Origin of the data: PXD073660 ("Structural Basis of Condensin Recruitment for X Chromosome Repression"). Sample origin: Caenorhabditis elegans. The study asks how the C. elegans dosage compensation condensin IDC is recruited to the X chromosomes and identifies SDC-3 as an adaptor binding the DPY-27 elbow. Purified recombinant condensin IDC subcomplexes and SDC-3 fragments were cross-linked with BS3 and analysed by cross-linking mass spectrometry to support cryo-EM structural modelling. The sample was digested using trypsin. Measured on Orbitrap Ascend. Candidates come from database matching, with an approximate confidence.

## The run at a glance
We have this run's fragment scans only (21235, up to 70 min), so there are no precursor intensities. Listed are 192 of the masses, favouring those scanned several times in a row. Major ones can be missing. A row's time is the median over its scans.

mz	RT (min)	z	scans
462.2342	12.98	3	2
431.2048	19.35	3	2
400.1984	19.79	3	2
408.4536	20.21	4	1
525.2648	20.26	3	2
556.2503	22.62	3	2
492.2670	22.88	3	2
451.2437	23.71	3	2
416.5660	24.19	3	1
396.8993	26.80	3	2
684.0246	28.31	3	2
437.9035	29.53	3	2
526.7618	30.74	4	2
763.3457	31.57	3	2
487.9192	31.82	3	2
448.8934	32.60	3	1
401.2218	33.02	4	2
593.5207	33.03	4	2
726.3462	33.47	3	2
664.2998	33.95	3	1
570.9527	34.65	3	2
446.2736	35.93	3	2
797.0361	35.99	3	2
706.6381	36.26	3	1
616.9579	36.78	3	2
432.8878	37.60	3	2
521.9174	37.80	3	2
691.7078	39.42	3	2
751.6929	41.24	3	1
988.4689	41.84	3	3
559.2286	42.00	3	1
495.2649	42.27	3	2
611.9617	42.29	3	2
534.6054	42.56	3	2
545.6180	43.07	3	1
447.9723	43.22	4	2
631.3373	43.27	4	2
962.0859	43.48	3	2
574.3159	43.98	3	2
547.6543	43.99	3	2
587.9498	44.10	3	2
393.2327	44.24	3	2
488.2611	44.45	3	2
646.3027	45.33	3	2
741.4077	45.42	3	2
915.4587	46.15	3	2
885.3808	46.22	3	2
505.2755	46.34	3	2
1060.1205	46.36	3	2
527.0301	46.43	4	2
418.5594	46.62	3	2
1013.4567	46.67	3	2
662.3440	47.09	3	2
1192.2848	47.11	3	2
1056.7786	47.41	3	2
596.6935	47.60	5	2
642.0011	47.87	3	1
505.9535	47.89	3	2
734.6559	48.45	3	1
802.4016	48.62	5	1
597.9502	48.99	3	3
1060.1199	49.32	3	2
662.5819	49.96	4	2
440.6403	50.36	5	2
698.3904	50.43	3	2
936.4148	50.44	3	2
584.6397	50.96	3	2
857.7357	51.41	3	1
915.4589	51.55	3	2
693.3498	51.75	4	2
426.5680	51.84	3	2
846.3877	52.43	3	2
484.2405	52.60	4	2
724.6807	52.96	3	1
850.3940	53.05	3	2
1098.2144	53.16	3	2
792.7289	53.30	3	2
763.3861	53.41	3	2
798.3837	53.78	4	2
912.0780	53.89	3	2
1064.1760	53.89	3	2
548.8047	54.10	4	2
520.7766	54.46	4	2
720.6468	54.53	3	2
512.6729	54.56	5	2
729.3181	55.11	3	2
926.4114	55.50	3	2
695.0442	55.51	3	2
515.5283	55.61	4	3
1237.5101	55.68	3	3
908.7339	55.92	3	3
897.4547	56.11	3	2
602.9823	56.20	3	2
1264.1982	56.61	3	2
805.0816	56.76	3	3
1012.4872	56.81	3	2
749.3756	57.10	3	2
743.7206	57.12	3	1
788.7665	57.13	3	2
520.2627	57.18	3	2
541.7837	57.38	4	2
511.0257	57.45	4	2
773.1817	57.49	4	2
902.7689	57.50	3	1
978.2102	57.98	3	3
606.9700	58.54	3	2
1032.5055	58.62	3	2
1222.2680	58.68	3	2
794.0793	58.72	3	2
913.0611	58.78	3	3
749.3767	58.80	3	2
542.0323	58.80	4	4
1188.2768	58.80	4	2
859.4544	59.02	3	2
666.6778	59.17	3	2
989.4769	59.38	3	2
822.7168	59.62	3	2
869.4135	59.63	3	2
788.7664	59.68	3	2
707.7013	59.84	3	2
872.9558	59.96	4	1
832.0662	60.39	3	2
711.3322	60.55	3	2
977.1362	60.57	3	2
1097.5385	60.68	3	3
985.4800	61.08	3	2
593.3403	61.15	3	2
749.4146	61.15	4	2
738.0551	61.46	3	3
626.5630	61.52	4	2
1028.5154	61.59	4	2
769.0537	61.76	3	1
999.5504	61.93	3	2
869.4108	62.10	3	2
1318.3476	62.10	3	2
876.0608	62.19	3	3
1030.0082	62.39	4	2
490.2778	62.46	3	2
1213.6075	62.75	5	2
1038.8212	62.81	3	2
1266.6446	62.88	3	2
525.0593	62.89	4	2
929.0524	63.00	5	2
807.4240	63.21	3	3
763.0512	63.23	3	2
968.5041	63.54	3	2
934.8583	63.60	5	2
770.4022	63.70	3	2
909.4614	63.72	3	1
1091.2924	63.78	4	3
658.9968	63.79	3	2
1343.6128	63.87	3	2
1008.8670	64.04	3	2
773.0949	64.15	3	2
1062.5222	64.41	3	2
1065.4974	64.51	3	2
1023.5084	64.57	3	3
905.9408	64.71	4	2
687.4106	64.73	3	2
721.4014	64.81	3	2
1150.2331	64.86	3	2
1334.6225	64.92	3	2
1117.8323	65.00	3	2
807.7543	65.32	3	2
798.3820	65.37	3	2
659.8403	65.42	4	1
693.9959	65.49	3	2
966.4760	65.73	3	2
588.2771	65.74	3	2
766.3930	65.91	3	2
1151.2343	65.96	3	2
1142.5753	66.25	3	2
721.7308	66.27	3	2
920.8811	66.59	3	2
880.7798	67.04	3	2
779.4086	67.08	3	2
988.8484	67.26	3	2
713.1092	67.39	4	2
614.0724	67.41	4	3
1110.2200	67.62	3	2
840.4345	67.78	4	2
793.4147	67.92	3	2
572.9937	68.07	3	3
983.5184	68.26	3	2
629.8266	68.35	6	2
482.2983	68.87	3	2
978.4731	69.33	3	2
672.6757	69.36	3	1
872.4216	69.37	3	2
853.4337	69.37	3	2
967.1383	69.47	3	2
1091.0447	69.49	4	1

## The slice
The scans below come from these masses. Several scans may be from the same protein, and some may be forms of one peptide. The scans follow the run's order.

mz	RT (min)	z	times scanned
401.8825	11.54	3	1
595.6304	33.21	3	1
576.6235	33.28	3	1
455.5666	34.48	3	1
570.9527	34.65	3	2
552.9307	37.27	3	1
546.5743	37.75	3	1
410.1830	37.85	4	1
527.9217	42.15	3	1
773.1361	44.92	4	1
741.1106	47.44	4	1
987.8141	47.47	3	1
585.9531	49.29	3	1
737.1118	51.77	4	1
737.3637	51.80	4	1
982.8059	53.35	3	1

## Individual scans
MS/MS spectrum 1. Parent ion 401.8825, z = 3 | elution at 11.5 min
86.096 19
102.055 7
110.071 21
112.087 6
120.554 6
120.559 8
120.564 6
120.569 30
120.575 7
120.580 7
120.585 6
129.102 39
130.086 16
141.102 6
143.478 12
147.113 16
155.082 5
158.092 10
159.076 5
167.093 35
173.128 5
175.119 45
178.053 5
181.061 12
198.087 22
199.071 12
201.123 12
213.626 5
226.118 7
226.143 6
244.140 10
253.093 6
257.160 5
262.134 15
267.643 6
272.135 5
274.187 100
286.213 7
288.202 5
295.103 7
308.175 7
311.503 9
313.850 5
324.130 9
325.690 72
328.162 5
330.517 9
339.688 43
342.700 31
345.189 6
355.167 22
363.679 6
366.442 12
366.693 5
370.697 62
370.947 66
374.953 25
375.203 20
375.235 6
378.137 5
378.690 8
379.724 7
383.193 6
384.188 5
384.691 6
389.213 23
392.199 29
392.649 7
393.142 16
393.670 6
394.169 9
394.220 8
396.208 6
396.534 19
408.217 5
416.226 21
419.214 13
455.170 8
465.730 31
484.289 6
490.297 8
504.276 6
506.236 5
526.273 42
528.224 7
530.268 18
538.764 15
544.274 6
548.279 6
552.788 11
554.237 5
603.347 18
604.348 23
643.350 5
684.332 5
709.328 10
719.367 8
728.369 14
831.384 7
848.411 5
Ion assignments: 86.096: Imm-L/I | 110.071: Imm-H | 112.087: Imm-R-NH3 | 158.092: y1-NH3 | 175.119: y1 | 257.160: y2-NH3 | 274.187: y2 | 330.517: y7^3 | 339.688: b5^2 | 389.213: y3 | 396.208: p-NH3^3 | 408.217: b6^2 | 465.730: b7^2 | 484.289: b4 | 526.273: y4 | 544.274: y8-NH3^2 | 552.788: y8^2
Best hit: VDRLH[Carbamidomethyl]HDVR (moderate); or VD[Carbamidomethyl]RLHHDVR (very weak)

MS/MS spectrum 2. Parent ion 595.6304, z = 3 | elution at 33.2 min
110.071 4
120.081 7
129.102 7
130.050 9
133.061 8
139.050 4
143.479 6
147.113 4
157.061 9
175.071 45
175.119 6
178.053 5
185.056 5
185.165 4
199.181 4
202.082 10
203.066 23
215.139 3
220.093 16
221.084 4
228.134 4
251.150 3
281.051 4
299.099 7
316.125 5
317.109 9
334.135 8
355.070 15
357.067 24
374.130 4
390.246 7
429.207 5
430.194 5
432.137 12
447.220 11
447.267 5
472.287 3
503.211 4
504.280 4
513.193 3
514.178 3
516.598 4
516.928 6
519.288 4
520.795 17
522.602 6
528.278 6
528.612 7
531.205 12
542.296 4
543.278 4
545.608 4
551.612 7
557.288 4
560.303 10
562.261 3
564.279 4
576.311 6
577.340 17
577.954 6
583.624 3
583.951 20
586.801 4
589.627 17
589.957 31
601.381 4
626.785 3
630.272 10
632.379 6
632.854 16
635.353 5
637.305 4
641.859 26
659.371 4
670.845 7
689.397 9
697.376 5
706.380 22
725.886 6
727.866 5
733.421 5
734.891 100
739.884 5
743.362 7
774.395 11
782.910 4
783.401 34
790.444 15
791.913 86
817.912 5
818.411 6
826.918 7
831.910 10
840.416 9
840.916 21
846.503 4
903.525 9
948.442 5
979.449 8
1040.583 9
Ion assignments: 110.071: Imm-H | 129.102: y1-H2O | 147.113: y1 | 175.071: a2 | 185.056: b2-H2O | 202.082: internal-SN | 203.066: b2 | 215.139: internal-LT | 251.150: internal-IH | 299.099: b3-H2O | 317.109: b3 | 374.130: b4 | 390.246: y3 | 520.795: y8^2 | 528.278: y13^3 | 528.612: y13^3 iso1 | 557.288: y14^3 | 576.311: y4 | 577.340: y9^2 | 589.627: p-H2O^3 | 589.957: p-NH3^3 | 632.854: y10-H2O^2 | 641.859: y10^2 | 689.397: y5 | 697.376: y11-H2O^2 | 706.380: y11^2 | 725.886: y12-H2O^2 | 734.891: y12^2 | 782.910: y13-H2O^2 | 783.401: y13-NH3^2 | 790.444: y6 | 791.913: y13^2 | 826.918: y14-NH3^2 | 903.525: y7 | 1040.583: y8
Best hit: DSNGEEIHLTLE[Carbamidomethyl]SRK (weak); or DSNGEEIH[Carbamidomethyl]LTLESRK (very weak)

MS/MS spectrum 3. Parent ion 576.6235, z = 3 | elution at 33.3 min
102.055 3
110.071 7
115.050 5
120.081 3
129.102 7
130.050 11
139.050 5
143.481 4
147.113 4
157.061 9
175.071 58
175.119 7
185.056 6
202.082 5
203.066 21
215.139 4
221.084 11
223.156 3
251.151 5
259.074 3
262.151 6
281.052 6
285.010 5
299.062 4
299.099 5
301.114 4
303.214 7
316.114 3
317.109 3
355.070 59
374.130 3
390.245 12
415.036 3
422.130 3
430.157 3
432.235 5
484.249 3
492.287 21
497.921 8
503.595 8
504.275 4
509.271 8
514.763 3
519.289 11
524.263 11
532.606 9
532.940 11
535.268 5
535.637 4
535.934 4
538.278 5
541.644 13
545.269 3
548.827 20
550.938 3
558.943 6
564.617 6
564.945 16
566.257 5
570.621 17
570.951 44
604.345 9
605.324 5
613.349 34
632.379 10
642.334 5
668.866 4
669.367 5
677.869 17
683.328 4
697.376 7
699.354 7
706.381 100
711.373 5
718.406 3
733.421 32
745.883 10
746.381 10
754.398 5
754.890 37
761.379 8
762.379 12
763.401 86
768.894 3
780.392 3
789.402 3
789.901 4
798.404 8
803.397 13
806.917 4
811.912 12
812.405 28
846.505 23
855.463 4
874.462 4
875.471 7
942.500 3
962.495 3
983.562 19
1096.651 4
Ion assignments: 102.055: Imm-E | 110.071: Imm-H | 129.102: y1-H2O | 147.113: y1 | 175.071: a2 | 185.056: b2-H2O | 202.082: internal-SN | 203.066: b2 | 215.139: internal-LT | 223.156: internal-IH-CO | 251.151: internal-IH | 299.099: b3-H2O | 301.114: internal-NGE | 303.214: y2 | 316.114: internal-GEE | 317.109: b3 | 374.130: b4 | 390.245: y3 | 430.157: internal-NGEE | 492.287: y8^2 | 509.271: y13^3 | 519.289: y4 | 538.278: y14^3 | 548.827: y9^2 | 570.621: p-H2O^3 | 570.951: p-NH3^3 | 604.345: y10-H2O^2 | 613.349: y10^2 | 668.866: y11-H2O^2 | 669.367: y11-H2O^2 iso1 | 677.869: y11^2 | 697.376: y12-H2O^2 | 706.381: y12^2 | 733.421: y6 | 754.398: y13-H2O^2 | 754.890: y13-NH3^2 | 763.401: y13^2 | 798.404: y14-NH3^2 | 806.917: y14^2 | 846.505: y7 | 983.562: y8 | 1096.651: y9
Best hit: DSNGEEIHLTLESRK (very strong)

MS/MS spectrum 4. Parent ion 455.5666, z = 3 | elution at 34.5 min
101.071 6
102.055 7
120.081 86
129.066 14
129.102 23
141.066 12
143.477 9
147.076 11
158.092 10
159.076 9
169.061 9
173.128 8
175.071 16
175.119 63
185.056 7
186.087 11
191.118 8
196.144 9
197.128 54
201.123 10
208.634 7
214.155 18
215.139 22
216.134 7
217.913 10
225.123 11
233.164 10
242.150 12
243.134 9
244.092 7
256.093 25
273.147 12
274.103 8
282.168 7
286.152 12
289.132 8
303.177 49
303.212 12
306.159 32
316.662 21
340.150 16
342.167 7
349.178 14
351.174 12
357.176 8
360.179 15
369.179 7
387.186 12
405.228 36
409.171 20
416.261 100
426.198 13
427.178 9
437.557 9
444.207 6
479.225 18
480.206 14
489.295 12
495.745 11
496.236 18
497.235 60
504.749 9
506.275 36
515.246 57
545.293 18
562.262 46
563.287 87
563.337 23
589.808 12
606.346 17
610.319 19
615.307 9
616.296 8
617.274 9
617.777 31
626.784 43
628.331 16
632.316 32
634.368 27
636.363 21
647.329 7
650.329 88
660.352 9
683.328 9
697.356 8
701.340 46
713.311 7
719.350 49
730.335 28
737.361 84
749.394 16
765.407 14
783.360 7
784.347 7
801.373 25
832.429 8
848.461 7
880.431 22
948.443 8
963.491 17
Ion assignments: 101.071: a1 | 141.066: internal-SA-H2O | 147.076: internal-SS-CO | 158.092: y1-NH3 | 159.076: internal-SA | 173.128: internal-LS-CO | 175.071: internal-SS | 175.119: y1 | 201.123: internal-LS | 214.155: a2 | 225.123: b2-NH3 | 242.150: b2 | 256.093: internal-DSA-H2O | 273.147: y5-H2O^2 | 274.103: internal-DSA | 289.132: y2-NH3 | 306.159: y2 | 316.662: y6-H2O^2 | 340.150: b3-NH3 | 357.176: b3 | 360.179: y7-H2O^2 | 387.186: internal-IDSA | 405.228: y3 | 426.198: b4-H2O | 427.178: b4-NH3 | 444.207: b4 | 497.235: b5-H2O | 506.275: y4 | 515.246: b5 | 610.319: b6-H2O | 628.331: b6 | 632.316: y6-H2O | 650.329: y6 | 697.356: b7-H2O | 719.350: y7-H2O | 737.361: y7 | 832.429: y8-H2O
Best hit: QIDSALSSGTVMR (very strong)
Looks chimeric with: ANSKDVDAFLQR/3 at m/z 455.24, with 186.087: b2 | 303.177: y2 | 416.261: y3 | 615.307: b6 | 634.368: y5 | 730.335: b7 | 749.394: y6 | 801.373: b8 | 848.461: y7 | 948.443: b9 | 963.491: y8

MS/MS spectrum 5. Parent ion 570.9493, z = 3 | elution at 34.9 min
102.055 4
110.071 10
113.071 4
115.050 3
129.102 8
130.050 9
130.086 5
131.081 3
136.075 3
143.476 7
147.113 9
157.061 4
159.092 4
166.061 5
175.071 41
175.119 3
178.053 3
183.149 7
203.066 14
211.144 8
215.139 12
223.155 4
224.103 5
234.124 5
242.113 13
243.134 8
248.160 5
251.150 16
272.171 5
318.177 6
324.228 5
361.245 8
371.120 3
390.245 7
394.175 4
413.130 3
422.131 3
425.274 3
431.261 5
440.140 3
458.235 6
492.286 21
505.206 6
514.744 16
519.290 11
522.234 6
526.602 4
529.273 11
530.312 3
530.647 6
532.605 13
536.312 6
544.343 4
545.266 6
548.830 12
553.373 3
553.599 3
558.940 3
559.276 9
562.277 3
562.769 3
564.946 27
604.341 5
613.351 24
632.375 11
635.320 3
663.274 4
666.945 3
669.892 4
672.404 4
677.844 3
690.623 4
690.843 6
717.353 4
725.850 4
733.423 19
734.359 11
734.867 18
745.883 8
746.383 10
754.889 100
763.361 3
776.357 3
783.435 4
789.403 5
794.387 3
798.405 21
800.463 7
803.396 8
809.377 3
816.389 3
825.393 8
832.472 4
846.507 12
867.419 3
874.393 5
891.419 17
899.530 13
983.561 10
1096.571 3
Against scan 3, this peptide measures about 17.02 Da lighter. Recurring here: that scan's y3, y4, y6, y7, y8, y8^2, y9^2 and y10^2. Shifted by that mass, divided by the ion's charge: scan 3's y13^2 to 754.889, y14^2 to 798.405, y14^3 to 532.605.
Ion assignments: 102.055: Imm-E | 110.071: Imm-H | 129.102: y1-H2O | 130.086: y1-NH3 | 147.113: y1 | 175.071: a2 | 203.066: b2 | 215.139: internal-LT | 223.155: internal-IH-CO | 243.134: internal-EI | 251.150: internal-IH | 371.120: internal-SN[Ammonia-loss]GE | 390.245: y3 | 413.130: internal-N[Ammonia-loss]GEE | 492.286: y8^2 | 519.290: y4 | 532.605: y14^3 | 548.830: y9^2 | 564.946: p-H2O^3 | 604.341: y10-H2O^2 | 613.351: y10^2 | 632.375: y5 | 733.423: y6 | 745.883: y13-H2O^2 | 746.383: y13-NH3^2 | 754.889: y13^2 | 789.403: y14-H2O^2 | 798.405: y14^2 | 846.507: y7 | 983.561: y8
Best hit: DSN[Ammonia-loss]GEEIHLTLESRK (moderate)

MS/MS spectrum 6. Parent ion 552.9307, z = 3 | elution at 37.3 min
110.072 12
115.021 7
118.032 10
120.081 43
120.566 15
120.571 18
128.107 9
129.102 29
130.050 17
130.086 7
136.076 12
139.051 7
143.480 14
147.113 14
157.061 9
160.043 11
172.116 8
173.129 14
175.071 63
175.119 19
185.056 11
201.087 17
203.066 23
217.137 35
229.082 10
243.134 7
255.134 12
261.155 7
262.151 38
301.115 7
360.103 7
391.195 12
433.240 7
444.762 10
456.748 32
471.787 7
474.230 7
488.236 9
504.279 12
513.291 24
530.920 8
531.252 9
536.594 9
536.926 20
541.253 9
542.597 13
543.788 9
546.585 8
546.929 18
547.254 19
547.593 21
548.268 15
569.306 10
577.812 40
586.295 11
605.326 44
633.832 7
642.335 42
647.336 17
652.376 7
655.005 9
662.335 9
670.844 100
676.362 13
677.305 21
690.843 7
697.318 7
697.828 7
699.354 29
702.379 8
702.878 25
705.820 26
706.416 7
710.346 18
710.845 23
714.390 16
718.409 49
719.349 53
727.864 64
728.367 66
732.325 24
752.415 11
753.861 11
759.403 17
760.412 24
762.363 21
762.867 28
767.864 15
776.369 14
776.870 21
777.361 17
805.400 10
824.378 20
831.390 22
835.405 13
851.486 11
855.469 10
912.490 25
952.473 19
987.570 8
Relative to scan 3, the neutral mass is about 71.08 Da lighter. Shared peaks include that scan's b2. Moved by the same mass, divided by the ion's charge: scan 3's y8 to 912.490 (y7 here), y8^2 to 456.748 (y7^2 here), y9^2 to 513.291 (y8^2 here), y10^2 to 577.812 (y9^2 here), y11^2 to 642.335 (y10^2 here).
Ion assignments: 110.072: Imm-H | 175.071: a2 | 175.119: y1 | 185.056: b2-H2O | 203.066: b2 | 243.134: internal-EI | 262.151: y2 | 301.115: internal-NGE | 391.195: y3 | 456.748: y7^2 | 504.279: y4 | 513.291: y8^2 | 546.929: p-H2O^3 | 547.254: p-NH3^3 | 547.593: p-NH3^3 iso1 | 577.812: y9^2 | 605.326: y5 | 642.335: y10^2 | 662.335: y11-NH3^2 | 670.844: y11^2 | 718.409: y6 | 719.349: y12-NH3^2 | 727.864: y12^2 | 728.367: y12^2 iso1 | 762.867: y13-NH3^2 | 912.490: y7
Best hit: DSNGEEIH[Carbamidomethyl]LTLESR (moderate)

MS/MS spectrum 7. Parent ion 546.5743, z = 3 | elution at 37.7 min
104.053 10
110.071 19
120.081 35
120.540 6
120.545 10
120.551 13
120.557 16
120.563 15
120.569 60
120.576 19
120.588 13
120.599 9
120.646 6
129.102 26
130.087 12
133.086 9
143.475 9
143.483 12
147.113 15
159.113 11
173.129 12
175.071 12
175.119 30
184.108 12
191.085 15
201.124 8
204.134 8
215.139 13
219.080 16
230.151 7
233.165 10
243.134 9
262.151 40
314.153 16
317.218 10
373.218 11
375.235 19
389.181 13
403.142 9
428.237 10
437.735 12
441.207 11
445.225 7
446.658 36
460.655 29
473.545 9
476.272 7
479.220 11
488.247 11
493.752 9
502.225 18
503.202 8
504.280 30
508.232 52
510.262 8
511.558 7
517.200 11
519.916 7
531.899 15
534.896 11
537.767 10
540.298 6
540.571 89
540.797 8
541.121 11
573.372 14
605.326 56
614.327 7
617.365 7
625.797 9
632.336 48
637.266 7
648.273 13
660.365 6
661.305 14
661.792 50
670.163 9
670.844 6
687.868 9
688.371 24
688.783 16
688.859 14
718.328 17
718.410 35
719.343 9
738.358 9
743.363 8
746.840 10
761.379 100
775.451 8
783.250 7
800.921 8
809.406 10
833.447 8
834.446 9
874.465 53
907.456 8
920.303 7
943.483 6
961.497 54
Against scan 3, the neutral mass is about 90.15 Da lighter. Shifted by that mass, divided by the ion's charge: scan 3's y12^2 to 661.305 (y11^2 here), y13^2 to 718.328 (y12^2 here), y13^3 to 479.220 (y12^3 here), y14^3 to 508.232 (y13^3 here).
Ion assignments: 110.071: Imm-H | 175.071: a2 | 175.119: y1 | 262.151: y2 | 428.237: y7^2 | 441.207: y11^3 | 460.655: b8^2 | 479.220: y12^3 | 504.280: y4 | 508.232: y13^3 | 517.200: b9^2 | 540.298: y9-H2O^2 | 540.571: p-H2O^3 | 540.797: y9-H2O^2 iso1 | 541.121: b5 | 605.326: y5 | 661.305: y11^2 | 670.163: b6 | 688.783: b12^2 | 718.328: y12^2 | 718.410: y6 | 783.250: b7 | 920.303: b8
Best hit: DSNGEEIHLTLESR with a calcium ion in place of two protons (+37.947 Da) (unlocalised) (strong)

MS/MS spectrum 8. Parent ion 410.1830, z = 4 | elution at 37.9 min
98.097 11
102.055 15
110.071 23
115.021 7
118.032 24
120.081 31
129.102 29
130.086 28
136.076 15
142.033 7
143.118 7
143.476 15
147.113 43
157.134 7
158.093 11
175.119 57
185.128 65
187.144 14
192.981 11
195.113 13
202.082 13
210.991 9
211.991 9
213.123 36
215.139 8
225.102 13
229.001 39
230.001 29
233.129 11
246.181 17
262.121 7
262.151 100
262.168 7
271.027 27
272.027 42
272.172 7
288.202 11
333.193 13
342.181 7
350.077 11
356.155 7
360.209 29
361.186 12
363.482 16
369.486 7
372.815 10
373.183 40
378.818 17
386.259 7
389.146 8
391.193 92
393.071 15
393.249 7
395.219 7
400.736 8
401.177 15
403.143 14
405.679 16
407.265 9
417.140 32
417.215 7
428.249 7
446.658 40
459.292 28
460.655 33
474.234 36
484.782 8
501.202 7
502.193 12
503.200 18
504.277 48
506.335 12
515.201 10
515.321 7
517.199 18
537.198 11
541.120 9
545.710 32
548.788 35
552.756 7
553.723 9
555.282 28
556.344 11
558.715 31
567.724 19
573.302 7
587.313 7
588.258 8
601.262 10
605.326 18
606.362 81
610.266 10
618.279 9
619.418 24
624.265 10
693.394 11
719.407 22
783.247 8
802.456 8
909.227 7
The same neutral mass as scan 7, in a different charge state and at about the same time. A modification may sit on another residue here, which would move the fragments between the two sites. Recurring here: that scan's b5, b7, b8^2, b9^2, y1, y2, y4 and y5.
Ion assignments: 102.055: Imm-E | 110.071: Imm-H | 158.093: y1-NH3 | 175.119: y1 | 262.151: y2 | 373.183: y3-H2O | 391.193: y3 | 405.679: p-H2O^4 | 460.655: b8^2 | 484.782: y8^2 | 504.277: y4 | 517.199: b9^2 | 541.120: b5 | 558.715: b10-H2O^2 | 567.724: b10^2 | 587.313: y5-H2O | 605.326: y5 | 624.265: b11^2 | 783.247: b7
Best hit: DSNGEEIHLTLESR with a calcium ion in place of two protons (+37.947 Da) (unlocalised) (strong)

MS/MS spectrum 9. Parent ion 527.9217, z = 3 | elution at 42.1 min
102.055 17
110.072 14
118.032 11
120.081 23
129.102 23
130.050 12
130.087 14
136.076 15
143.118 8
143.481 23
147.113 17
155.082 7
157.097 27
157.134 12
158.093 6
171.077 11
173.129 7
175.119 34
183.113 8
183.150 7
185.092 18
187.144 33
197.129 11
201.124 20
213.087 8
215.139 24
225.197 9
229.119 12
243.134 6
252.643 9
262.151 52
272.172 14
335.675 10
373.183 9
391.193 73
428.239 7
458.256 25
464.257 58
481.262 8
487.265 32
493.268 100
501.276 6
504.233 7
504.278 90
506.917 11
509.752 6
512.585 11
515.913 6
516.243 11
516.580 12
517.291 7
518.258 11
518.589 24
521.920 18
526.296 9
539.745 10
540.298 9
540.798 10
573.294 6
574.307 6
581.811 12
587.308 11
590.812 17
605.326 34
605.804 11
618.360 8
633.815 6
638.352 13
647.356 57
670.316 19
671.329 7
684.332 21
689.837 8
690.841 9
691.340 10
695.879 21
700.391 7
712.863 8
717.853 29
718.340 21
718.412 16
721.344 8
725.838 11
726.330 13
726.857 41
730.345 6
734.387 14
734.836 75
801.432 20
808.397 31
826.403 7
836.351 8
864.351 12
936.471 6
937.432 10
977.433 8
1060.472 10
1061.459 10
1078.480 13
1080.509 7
Against scan 7, the neutral mass is about 55.96 Da lighter. Shared peaks include scan 7's y1, y2, y4, y5, y6 and y7^2. Moved by the same mass: scan 7's b8 to 864.351.
Ion assignments: 102.055: Imm-E | 110.072: Imm-H | 158.093: y1-NH3 | 175.119: y1 | 252.643: y4^2 | 262.151: y2 | 373.183: y3-H2O | 391.193: y3 | 428.239: y7^2 | 504.278: y4 | 521.920: p-H2O^3 | 539.745: b10^2 | 540.298: y9^2 | 540.798: y9^2 iso1 | 605.326: y5 | 718.412: y6 | 836.351: a8 | 864.351: b8 | 977.433: b9 | 1060.472: b10-H2O | 1061.459: b10-NH3 | 1078.480: b10
Best hit: DSNGEE[Dehydrated]IHLTLESR (weak); or DS[Dehydrated]NGEEIHLTLESR (very weak); or D[Dehydrated]SNGEEIHLTLESR (very weak); or DSNGE[Dehydrated]EIHLTLESR (very weak)

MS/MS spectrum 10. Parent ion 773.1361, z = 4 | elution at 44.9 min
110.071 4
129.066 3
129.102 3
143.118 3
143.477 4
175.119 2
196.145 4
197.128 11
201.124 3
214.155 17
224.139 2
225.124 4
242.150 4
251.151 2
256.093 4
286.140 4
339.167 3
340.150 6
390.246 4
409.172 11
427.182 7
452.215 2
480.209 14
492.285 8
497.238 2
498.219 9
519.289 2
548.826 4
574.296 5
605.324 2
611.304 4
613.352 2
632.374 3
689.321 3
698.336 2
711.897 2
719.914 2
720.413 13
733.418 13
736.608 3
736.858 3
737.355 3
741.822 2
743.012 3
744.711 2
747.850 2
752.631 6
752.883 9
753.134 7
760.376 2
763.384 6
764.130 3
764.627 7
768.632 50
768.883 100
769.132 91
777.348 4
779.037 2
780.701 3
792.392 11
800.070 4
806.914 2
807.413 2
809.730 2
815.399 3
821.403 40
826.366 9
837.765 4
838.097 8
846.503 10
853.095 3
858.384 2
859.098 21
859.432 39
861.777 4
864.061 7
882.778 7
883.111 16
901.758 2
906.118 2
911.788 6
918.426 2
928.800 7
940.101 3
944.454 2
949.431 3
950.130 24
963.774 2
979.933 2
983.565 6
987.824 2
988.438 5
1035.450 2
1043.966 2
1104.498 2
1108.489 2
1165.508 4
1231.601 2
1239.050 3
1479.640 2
Compared with scan 3, this peptide measures about 1361.67 Da heavier. Shared peaks include that scan's y4, y6, y7, y8, y8^2, y9^2, y10^2 and y14^2.
Ion assignments: 110.071: Imm-H | 129.102: y1-H2O | 201.124: internal-LS | 214.155: a2 | 224.139: b2-H2O | 225.124: b2-NH3 | 242.150: b2 | 251.151: internal-IH | 339.167: b3-H2O | 340.150: b3-NH3 | 390.246: y3 | 427.182: b4-NH3 | 492.285: y8^2 | 497.238: b5-H2O | 498.219: b5-NH3 | 519.289: y4 | 548.826: y9^2 | 611.304: b6-NH3 | 613.352: y10^2 | 632.374: y5 | 698.336: b7-NH3 | 733.418: y6 | 763.384: y20^3 | 768.632: p-H2O^4 | 768.883: p-NH3^4 | 769.132: p-NH3^4 iso1 | 792.392: y21^3 | 806.914: y14^2 | 807.413: y14^2 iso1 | 821.403: y22^3 | 846.503: y7 | 859.098: y23^3 | 859.432: y23^3 iso1 | 882.778: y24^3 | 883.111: y24^3 iso1 | 911.788: y25^3 | 950.130: y26^3 | 983.565: y8 | 987.824: y27^3 | 988.438: b19-H2O^2 | 1231.601: y22^2
Best hit: QIDSALSSGTVM[Oxidation]RDSNGEEIHLTLESRK (very strong)

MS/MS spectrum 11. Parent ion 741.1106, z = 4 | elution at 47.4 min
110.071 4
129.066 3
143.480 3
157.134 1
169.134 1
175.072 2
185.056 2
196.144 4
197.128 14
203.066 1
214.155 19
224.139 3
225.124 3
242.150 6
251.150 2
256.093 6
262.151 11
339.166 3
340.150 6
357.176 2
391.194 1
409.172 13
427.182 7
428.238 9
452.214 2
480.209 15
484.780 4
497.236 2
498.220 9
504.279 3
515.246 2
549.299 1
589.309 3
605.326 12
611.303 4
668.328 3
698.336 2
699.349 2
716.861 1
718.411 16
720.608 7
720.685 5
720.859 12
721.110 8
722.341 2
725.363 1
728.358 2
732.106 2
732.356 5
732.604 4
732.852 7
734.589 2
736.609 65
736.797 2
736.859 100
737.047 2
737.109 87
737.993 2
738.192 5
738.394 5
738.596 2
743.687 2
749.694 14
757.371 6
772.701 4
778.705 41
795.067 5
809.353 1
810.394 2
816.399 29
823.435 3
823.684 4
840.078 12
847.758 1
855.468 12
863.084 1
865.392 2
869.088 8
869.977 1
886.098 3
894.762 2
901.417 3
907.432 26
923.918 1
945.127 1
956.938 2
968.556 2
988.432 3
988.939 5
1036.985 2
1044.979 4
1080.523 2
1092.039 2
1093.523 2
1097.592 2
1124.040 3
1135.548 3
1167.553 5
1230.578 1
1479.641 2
Compared with scan 10, this peptide measures about 128.10 Da lighter. Shared peaks include that scan's b2. Shifted by that mass: scan 10's y3 to 262.151 (y2 here), y4 to 391.194 (y3 here), y5 to 504.279 (y4 here), y6 to 605.326 (y5 here), y7 to 718.411 (y6 here).
Ion assignments: 110.071: Imm-H | 175.072: internal-SS | 185.056: internal-DS-H2O | 203.066: internal-DS | 214.155: a2 | 224.139: b2-H2O | 225.124: b2-NH3 | 242.150: b2 | 251.150: internal-IH | 262.151: y2 | 339.166: b3-H2O | 340.150: b3-NH3 | 357.176: b3 | 391.194: y3 | 427.182: b4-NH3 | 428.238: y7^2 | 484.780: y8^2 | 497.236: b5-H2O | 498.220: b5-NH3 | 504.279: y4 | 515.246: b5 | 549.299: y9^2 | 605.326: y5 | 611.303: b6-NH3 | 698.336: b7-NH3 | 699.349: y12^2 | 718.411: y6 | 720.685: y19^3 | 736.609: p-H2O^4 | 736.859: p-NH3^4 | 737.109: p-NH3^4 iso1 | 749.694: y20^3 | 778.705: y21^3 | 816.399: y22^3 | 840.078: y23^3 | 855.468: y7 | 869.088: y24^3 | 907.432: y25^3 | 923.918: b18-H2O^2 | 945.127: y26^3 | 968.556: y8 | 988.432: b19-H2O^2 | 988.939: b19-H2O^2 iso1 | 1044.979: b20-H2O^2 | 1080.523: y19^2 | 1092.039: y20-CH4SO^2 | 1097.592: y9 | 1124.040: y20^2 | 1135.548: y21-CH4SO^2 | 1167.553: y21^2
Best hit: QIDSALSSGTVM[Oxidation]RDSNGEEIHLTLESR (very strong)

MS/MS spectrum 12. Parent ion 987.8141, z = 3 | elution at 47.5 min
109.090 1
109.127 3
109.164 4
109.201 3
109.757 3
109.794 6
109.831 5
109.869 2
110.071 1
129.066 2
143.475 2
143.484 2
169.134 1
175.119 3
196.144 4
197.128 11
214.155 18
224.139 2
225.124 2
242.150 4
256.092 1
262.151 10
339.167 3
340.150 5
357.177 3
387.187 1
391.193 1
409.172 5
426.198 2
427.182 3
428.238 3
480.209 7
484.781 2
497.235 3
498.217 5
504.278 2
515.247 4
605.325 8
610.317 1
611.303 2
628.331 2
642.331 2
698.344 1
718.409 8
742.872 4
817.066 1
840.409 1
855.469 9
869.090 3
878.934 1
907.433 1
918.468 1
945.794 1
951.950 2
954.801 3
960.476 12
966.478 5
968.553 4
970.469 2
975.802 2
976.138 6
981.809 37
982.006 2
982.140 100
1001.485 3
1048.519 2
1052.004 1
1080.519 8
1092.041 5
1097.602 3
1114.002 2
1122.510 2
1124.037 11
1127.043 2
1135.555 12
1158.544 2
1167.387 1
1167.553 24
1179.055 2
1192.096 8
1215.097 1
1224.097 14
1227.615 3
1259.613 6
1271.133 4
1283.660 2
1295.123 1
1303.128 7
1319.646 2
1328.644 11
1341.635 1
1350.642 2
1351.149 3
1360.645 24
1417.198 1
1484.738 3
Same neutral mass as scan 11, at another charge and at about the same time. Recurring here: scan 11's y8, y8^2, y9, y19^2, y20^2, y21^2, y24^3 and y25^3.
Ion assignments: 110.071: Imm-H | 175.119: y1 | 214.155: a2 | 224.139: b2-H2O | 225.124: b2-NH3 | 242.150: b2 | 262.151: y2 | 339.167: b3-H2O | 340.150: b3-NH3 | 357.177: b3 | 387.187: internal-IDSA | 391.193: y3 | 426.198: b4-H2O | 427.182: b4-NH3 | 428.238: y7^2 | 484.781: y8^2 | 497.235: b5-H2O | 498.217: b5-NH3 | 504.278: y4 | 515.247: b5 | 605.325: y5 | 610.317: b6-H2O | 611.303: b6-NH3 | 628.331: b6 | 642.331: y11^2 | 718.409: y6 | 742.872: y13^2 | 855.469: y7 | 869.090: y24^3 | 907.433: y25^3 | 951.950: y16^2 | 966.478: p-CH4SO^3 | 968.553: y8 | 981.809: p-H2O^3 | 982.140: p-NH3^3 | 1001.485: y17^2 | 1048.519: y19-CH4SO^2 | 1052.004: y18^2 | 1080.519: y19^2 | 1092.041: y20-CH4SO^2 | 1097.602: y9 | 1114.002: b21-NH3^2 | 1122.510: b21^2 | 1124.037: y20^2 | 1135.555: y21-CH4SO^2 | 1158.544: y21-H2O^2 | 1167.553: y21^2 | 1179.055: b22^2 | 1192.096: y22-CH4SO^2 | 1215.097: y22-H2O^2 | 1224.097: y22^2 | 1227.615: y23-CH4SO^2 | 1259.613: y23^2 | 1271.133: y24-CH4SO^2 | 1283.660: y11 | 1303.128: y24^2 | 1328.644: y25-CH4SO^2 | 1341.635: b25-H2O^2 | 1350.642: b25^2 | 1351.149: b25^2 iso1 | 1360.645: y25^2 | 1417.198: y26^2 | 1484.738: y13
Best hit: QIDSALSSGTVM[Oxidation]RDSNGEEIHLTLESR (very strong)

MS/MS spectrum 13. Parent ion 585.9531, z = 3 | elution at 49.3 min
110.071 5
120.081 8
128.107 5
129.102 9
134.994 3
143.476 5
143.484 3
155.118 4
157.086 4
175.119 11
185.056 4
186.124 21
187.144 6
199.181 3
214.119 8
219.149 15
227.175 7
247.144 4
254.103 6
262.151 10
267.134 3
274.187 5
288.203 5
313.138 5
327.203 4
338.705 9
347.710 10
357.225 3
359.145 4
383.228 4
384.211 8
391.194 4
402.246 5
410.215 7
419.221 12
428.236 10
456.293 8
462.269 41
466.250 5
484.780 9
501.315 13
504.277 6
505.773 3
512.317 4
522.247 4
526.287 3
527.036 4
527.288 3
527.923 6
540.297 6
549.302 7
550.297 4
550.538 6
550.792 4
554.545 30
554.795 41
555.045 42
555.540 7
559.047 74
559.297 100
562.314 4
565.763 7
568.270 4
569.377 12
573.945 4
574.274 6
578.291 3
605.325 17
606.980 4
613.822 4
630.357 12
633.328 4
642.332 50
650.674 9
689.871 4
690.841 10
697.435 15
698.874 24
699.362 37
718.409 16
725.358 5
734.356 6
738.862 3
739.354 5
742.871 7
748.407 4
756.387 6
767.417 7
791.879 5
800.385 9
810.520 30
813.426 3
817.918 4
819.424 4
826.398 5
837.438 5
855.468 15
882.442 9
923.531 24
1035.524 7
Against scan 8, the neutral mass is about 118.13 Da heavier. The peaks in common include scan 8's y1, y2, y3, y4, y5 and y8^2.
Ion assignments: 110.071: Imm-H | 175.119: y1 | 262.151: y2 | 391.194: y3 | 428.236: y7^2 | 484.780: y8^2 | 504.277: y4 | 540.297: y9-H2O^2 | 549.302: y9^2 | 605.325: y5 | 613.822: y10^2 | 633.328: y11-H2O^2 | 642.332: y11^2 | 690.841: y12-NH3^2 | 718.409: y6 | 734.356: y13-NH3^2 | 738.862: b13-H2O^2 | 739.354: b13-NH3^2 | 742.871: y13^2 | 800.385: y14^2 | 855.468: y7
Best hit: RDSNGEEIHLTLESR (strong)

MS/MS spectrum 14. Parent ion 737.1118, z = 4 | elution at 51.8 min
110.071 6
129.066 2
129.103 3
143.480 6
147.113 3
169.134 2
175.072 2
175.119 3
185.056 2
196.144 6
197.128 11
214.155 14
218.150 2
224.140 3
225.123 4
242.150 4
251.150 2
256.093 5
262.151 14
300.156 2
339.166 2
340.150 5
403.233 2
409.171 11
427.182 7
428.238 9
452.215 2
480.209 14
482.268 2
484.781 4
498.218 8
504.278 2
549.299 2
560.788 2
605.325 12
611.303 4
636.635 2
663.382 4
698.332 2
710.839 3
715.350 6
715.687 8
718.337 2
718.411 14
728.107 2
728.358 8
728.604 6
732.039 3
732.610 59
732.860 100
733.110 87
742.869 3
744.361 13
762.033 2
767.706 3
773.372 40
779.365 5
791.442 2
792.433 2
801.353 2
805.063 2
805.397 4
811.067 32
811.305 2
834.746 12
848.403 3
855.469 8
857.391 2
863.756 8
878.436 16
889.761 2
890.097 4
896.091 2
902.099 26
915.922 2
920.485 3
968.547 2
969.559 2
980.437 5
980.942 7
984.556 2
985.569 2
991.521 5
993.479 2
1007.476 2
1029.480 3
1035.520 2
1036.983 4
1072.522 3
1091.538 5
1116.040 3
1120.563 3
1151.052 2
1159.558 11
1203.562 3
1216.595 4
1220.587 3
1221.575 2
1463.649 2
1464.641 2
Compared with scan 11, this peptide measures about 16.00 Da lighter. The peaks in common include that scan's y4, y5, y6, y7, y7^2, y8, y8^2 and y9^2. Moved by the same mass, divided by the ion's charge: that scan's y19^2 to 1072.522, y20^2 to 1116.040, y20^3 to 744.361, y21^2 to 1159.558, y21^3 to 773.372.
Ion assignments: 110.071: Imm-H | 175.072: internal-SS | 175.119: y1 | 214.155: a2 | 224.140: b2-H2O | 225.123: b2-NH3 | 242.150: b2 | 251.150: internal-IH | 262.151: y2 | 339.166: b3-H2O | 340.150: b3-NH3 | 427.182: b4-NH3 | 428.238: y7^2 | 484.781: y8^2 | 498.218: b5-NH3 | 504.278: y4 | 549.299: y9^2 | 605.325: y5 | 611.303: b6-NH3 | 698.332: b7-NH3 | 718.411: y6 | 732.610: p-H2O^4 | 732.860: p-NH3^4 | 733.110: p-NH3^4 iso1 | 742.869: y13^2 | 744.361: y20^3 | 773.372: y21^3 | 811.067: y22^3 | 834.746: y23^3 | 855.469: y7 | 863.756: y24^3 | 878.436: y15^2 | 902.099: y25^3 | 915.922: b18-H2O^2 | 968.547: y8 | 980.437: b19-H2O^2 | 980.942: b19-H2O^2 iso1 | 993.479: y17^2 | 1036.983: b20-H2O^2 | 1072.522: y19^2 | 1116.040: y20^2 | 1151.052: y21-NH3^2 | 1159.558: y21^2 | 1221.575: b23^2
Best hit: QIDSALSSGTVMRDSNGEEIHLTLESR (very strong)

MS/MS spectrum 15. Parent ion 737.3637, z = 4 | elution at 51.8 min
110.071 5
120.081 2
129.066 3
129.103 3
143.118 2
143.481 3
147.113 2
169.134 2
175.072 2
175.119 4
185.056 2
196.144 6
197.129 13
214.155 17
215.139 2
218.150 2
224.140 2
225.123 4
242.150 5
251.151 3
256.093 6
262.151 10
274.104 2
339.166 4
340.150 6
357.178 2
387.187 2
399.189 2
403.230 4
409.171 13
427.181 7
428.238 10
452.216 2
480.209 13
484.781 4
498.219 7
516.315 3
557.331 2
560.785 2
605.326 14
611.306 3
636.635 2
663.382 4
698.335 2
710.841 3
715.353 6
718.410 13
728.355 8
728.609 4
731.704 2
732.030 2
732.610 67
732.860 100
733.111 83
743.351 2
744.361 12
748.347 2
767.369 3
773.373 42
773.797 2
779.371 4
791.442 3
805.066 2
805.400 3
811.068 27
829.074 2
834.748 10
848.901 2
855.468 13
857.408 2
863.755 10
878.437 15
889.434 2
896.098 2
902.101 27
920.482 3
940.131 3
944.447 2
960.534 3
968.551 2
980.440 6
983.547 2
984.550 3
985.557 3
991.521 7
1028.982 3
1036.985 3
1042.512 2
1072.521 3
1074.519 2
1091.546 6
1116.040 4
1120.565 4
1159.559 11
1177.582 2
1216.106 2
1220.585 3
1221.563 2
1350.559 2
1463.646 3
Ion assignments: 110.071: Imm-H | 175.072: internal-SS | 175.119: y1 | 197.129: internal-LT-H2O | 214.155: a2 | 215.139: internal-LT | 224.140: b2-H2O | 225.123: b2-NH3 | 242.150: b2 | 251.151: internal-IH | 256.093: internal-DSA-H2O | 262.151: y2 | 274.104: internal-DSA | 339.166: b3-H2O | 340.150: b3-NH3 | 357.178: b3 | 387.187: internal-IDSA | 427.181: b4-NH3 | 428.238: y7^2 | 484.781: y8^2 | 498.219: b5-NH3 | 605.326: y5 | 611.306: b6-NH3 | 698.335: b7-NH3 | 718.410: y6 | 732.610: p-H2O^4 | 732.860: p-NH3^4 | 733.111: p-NH3^4 iso1 | 743.351: b21^3 | 744.361: y20^3 | 773.373: y21^3 | 811.068: y22^3 | 834.748: y23^3 | 855.468: y7 | 863.755: y24^3 | 878.437: y15^2 | 902.101: y25^3 | 968.551: y8 | 980.440: b19-H2O^2 | 1036.985: b20-H2O^2 | 1042.512: b11-NH3 | 1072.521: y19^2 | 1116.040: y20^2 | 1159.559: y21^2 | 1216.106: y22^2
Best hit: QIDSALSSGTVMRDSNGEEIHLTLESR via the M+1 peak (very strong)

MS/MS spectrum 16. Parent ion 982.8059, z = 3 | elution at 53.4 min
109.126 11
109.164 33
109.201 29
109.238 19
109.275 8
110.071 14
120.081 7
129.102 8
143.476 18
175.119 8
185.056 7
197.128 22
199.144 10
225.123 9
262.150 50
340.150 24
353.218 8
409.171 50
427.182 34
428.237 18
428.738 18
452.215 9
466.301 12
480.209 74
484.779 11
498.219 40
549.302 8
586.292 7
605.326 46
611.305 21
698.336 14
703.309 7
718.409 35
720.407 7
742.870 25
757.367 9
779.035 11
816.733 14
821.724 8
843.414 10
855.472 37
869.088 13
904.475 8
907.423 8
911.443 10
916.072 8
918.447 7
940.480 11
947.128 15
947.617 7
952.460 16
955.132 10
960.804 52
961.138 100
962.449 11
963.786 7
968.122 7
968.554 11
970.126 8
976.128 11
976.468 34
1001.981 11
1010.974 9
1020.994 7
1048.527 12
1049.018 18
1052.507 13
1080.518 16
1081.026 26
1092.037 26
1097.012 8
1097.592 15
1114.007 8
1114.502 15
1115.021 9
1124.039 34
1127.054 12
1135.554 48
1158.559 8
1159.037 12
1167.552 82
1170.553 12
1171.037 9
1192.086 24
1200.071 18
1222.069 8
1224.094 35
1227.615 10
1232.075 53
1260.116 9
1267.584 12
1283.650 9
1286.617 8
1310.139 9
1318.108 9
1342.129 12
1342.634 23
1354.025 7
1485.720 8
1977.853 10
Against scan 14, the neutral mass is about 0.98 Da heavier. Recurring here: that scan's y5, y6, y7, y7^2, y8, y8^2, y9^2 and y13^2. Moved by the same mass, divided by the ion's charge: scan 14's b23^2 to 1222.069.
Ion assignments: 110.071: Imm-H | 175.119: y1 | 225.123: b2-H2O | 262.150: y2 | 340.150: b3-H2O | 427.182: b4-H2O | 428.237: y7^2 | 428.738: y7^2 iso1 | 484.779: y8^2 | 498.219: b5-H2O | 549.302: y9^2 | 605.326: y5 | 611.305: b6-H2O | 698.336: b7-H2O | 718.409: y6 | 742.870: y13^2 | 855.472: y7 | 968.554: y8 | 1097.592: y9 | 1115.021: b21^2 | 1222.069: b23^2 | 1283.650: y11 | 1286.617: y24-NH3^2
Best hit: Q[Deamidated]IDSALSSGTVMRDSNGEEIHLTLESR (moderate); or QIDSALSSGTVMRDSN[Deamidated]GEEIHLTLESR (very weak)

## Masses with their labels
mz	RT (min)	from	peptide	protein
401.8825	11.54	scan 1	VDRLH[Carbamidomethyl]HDVR (site uncertain)	dpy-26
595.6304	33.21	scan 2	DSNGEEIHLTLE[Carbamidomethyl]SRK (uncertain)	dpy-26, if the peptide is right
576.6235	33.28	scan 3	DSNGEEIHLTLESRK	dpy-26
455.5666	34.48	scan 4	QIDSALSSGTVMR	dpy-26
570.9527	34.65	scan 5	DSN[Ammonia-loss]GEEIHLTLESRK (uncertain)	dpy-26, if the peptide is right
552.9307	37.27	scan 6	DSNGEEIH[Carbamidomethyl]LTLESR (uncertain)	dpy-26, if the peptide is right
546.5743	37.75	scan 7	DSNGEEIHLTLESR and a calcium ion in place of two protons (+37.947 Da), position not fixed by the fragments	dpy-26
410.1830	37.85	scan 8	DSNGEEIHLTLESR with a calcium ion in place of two protons (+37.947 Da) (unlocalised)	dpy-26
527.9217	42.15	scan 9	DSNGEE[Dehydrated]IHLTLESR (site uncertain)	dpy-26
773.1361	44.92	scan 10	QIDSALSSGTVM[Oxidation]RDSNGEEIHLTLESRK	dpy-26
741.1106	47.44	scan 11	QIDSALSSGTVM[Oxidation]RDSNGEEIHLTLESR	dpy-26
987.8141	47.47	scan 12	QIDSALSSGTVM[Oxidation]RDSNGEEIHLTLESR	dpy-26
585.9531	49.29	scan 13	RDSNGEEIHLTLESR	dpy-26
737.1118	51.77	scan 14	QIDSALSSGTVMRDSNGEEIHLTLESR	dpy-26
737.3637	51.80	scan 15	QIDSALSSGTVMRDSNGEEIHLTLESR via the M+1 peak	dpy-26
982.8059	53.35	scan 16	Q[Deamidated]IDSALSSGTVMRDSNGEEIHLTLESR (site uncertain)	dpy-26

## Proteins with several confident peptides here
- Scans 1, 3, 4, 7, 8, 9, 10, 11, 12, 13, 14, 15 and 16: 7 peptides of Condensin complex subunit dpy-26 (dpy-26, G5EGE9). These scans cover residues 112-148 of its 1263 residues. Scans 2, 5 and 6 may belong here too.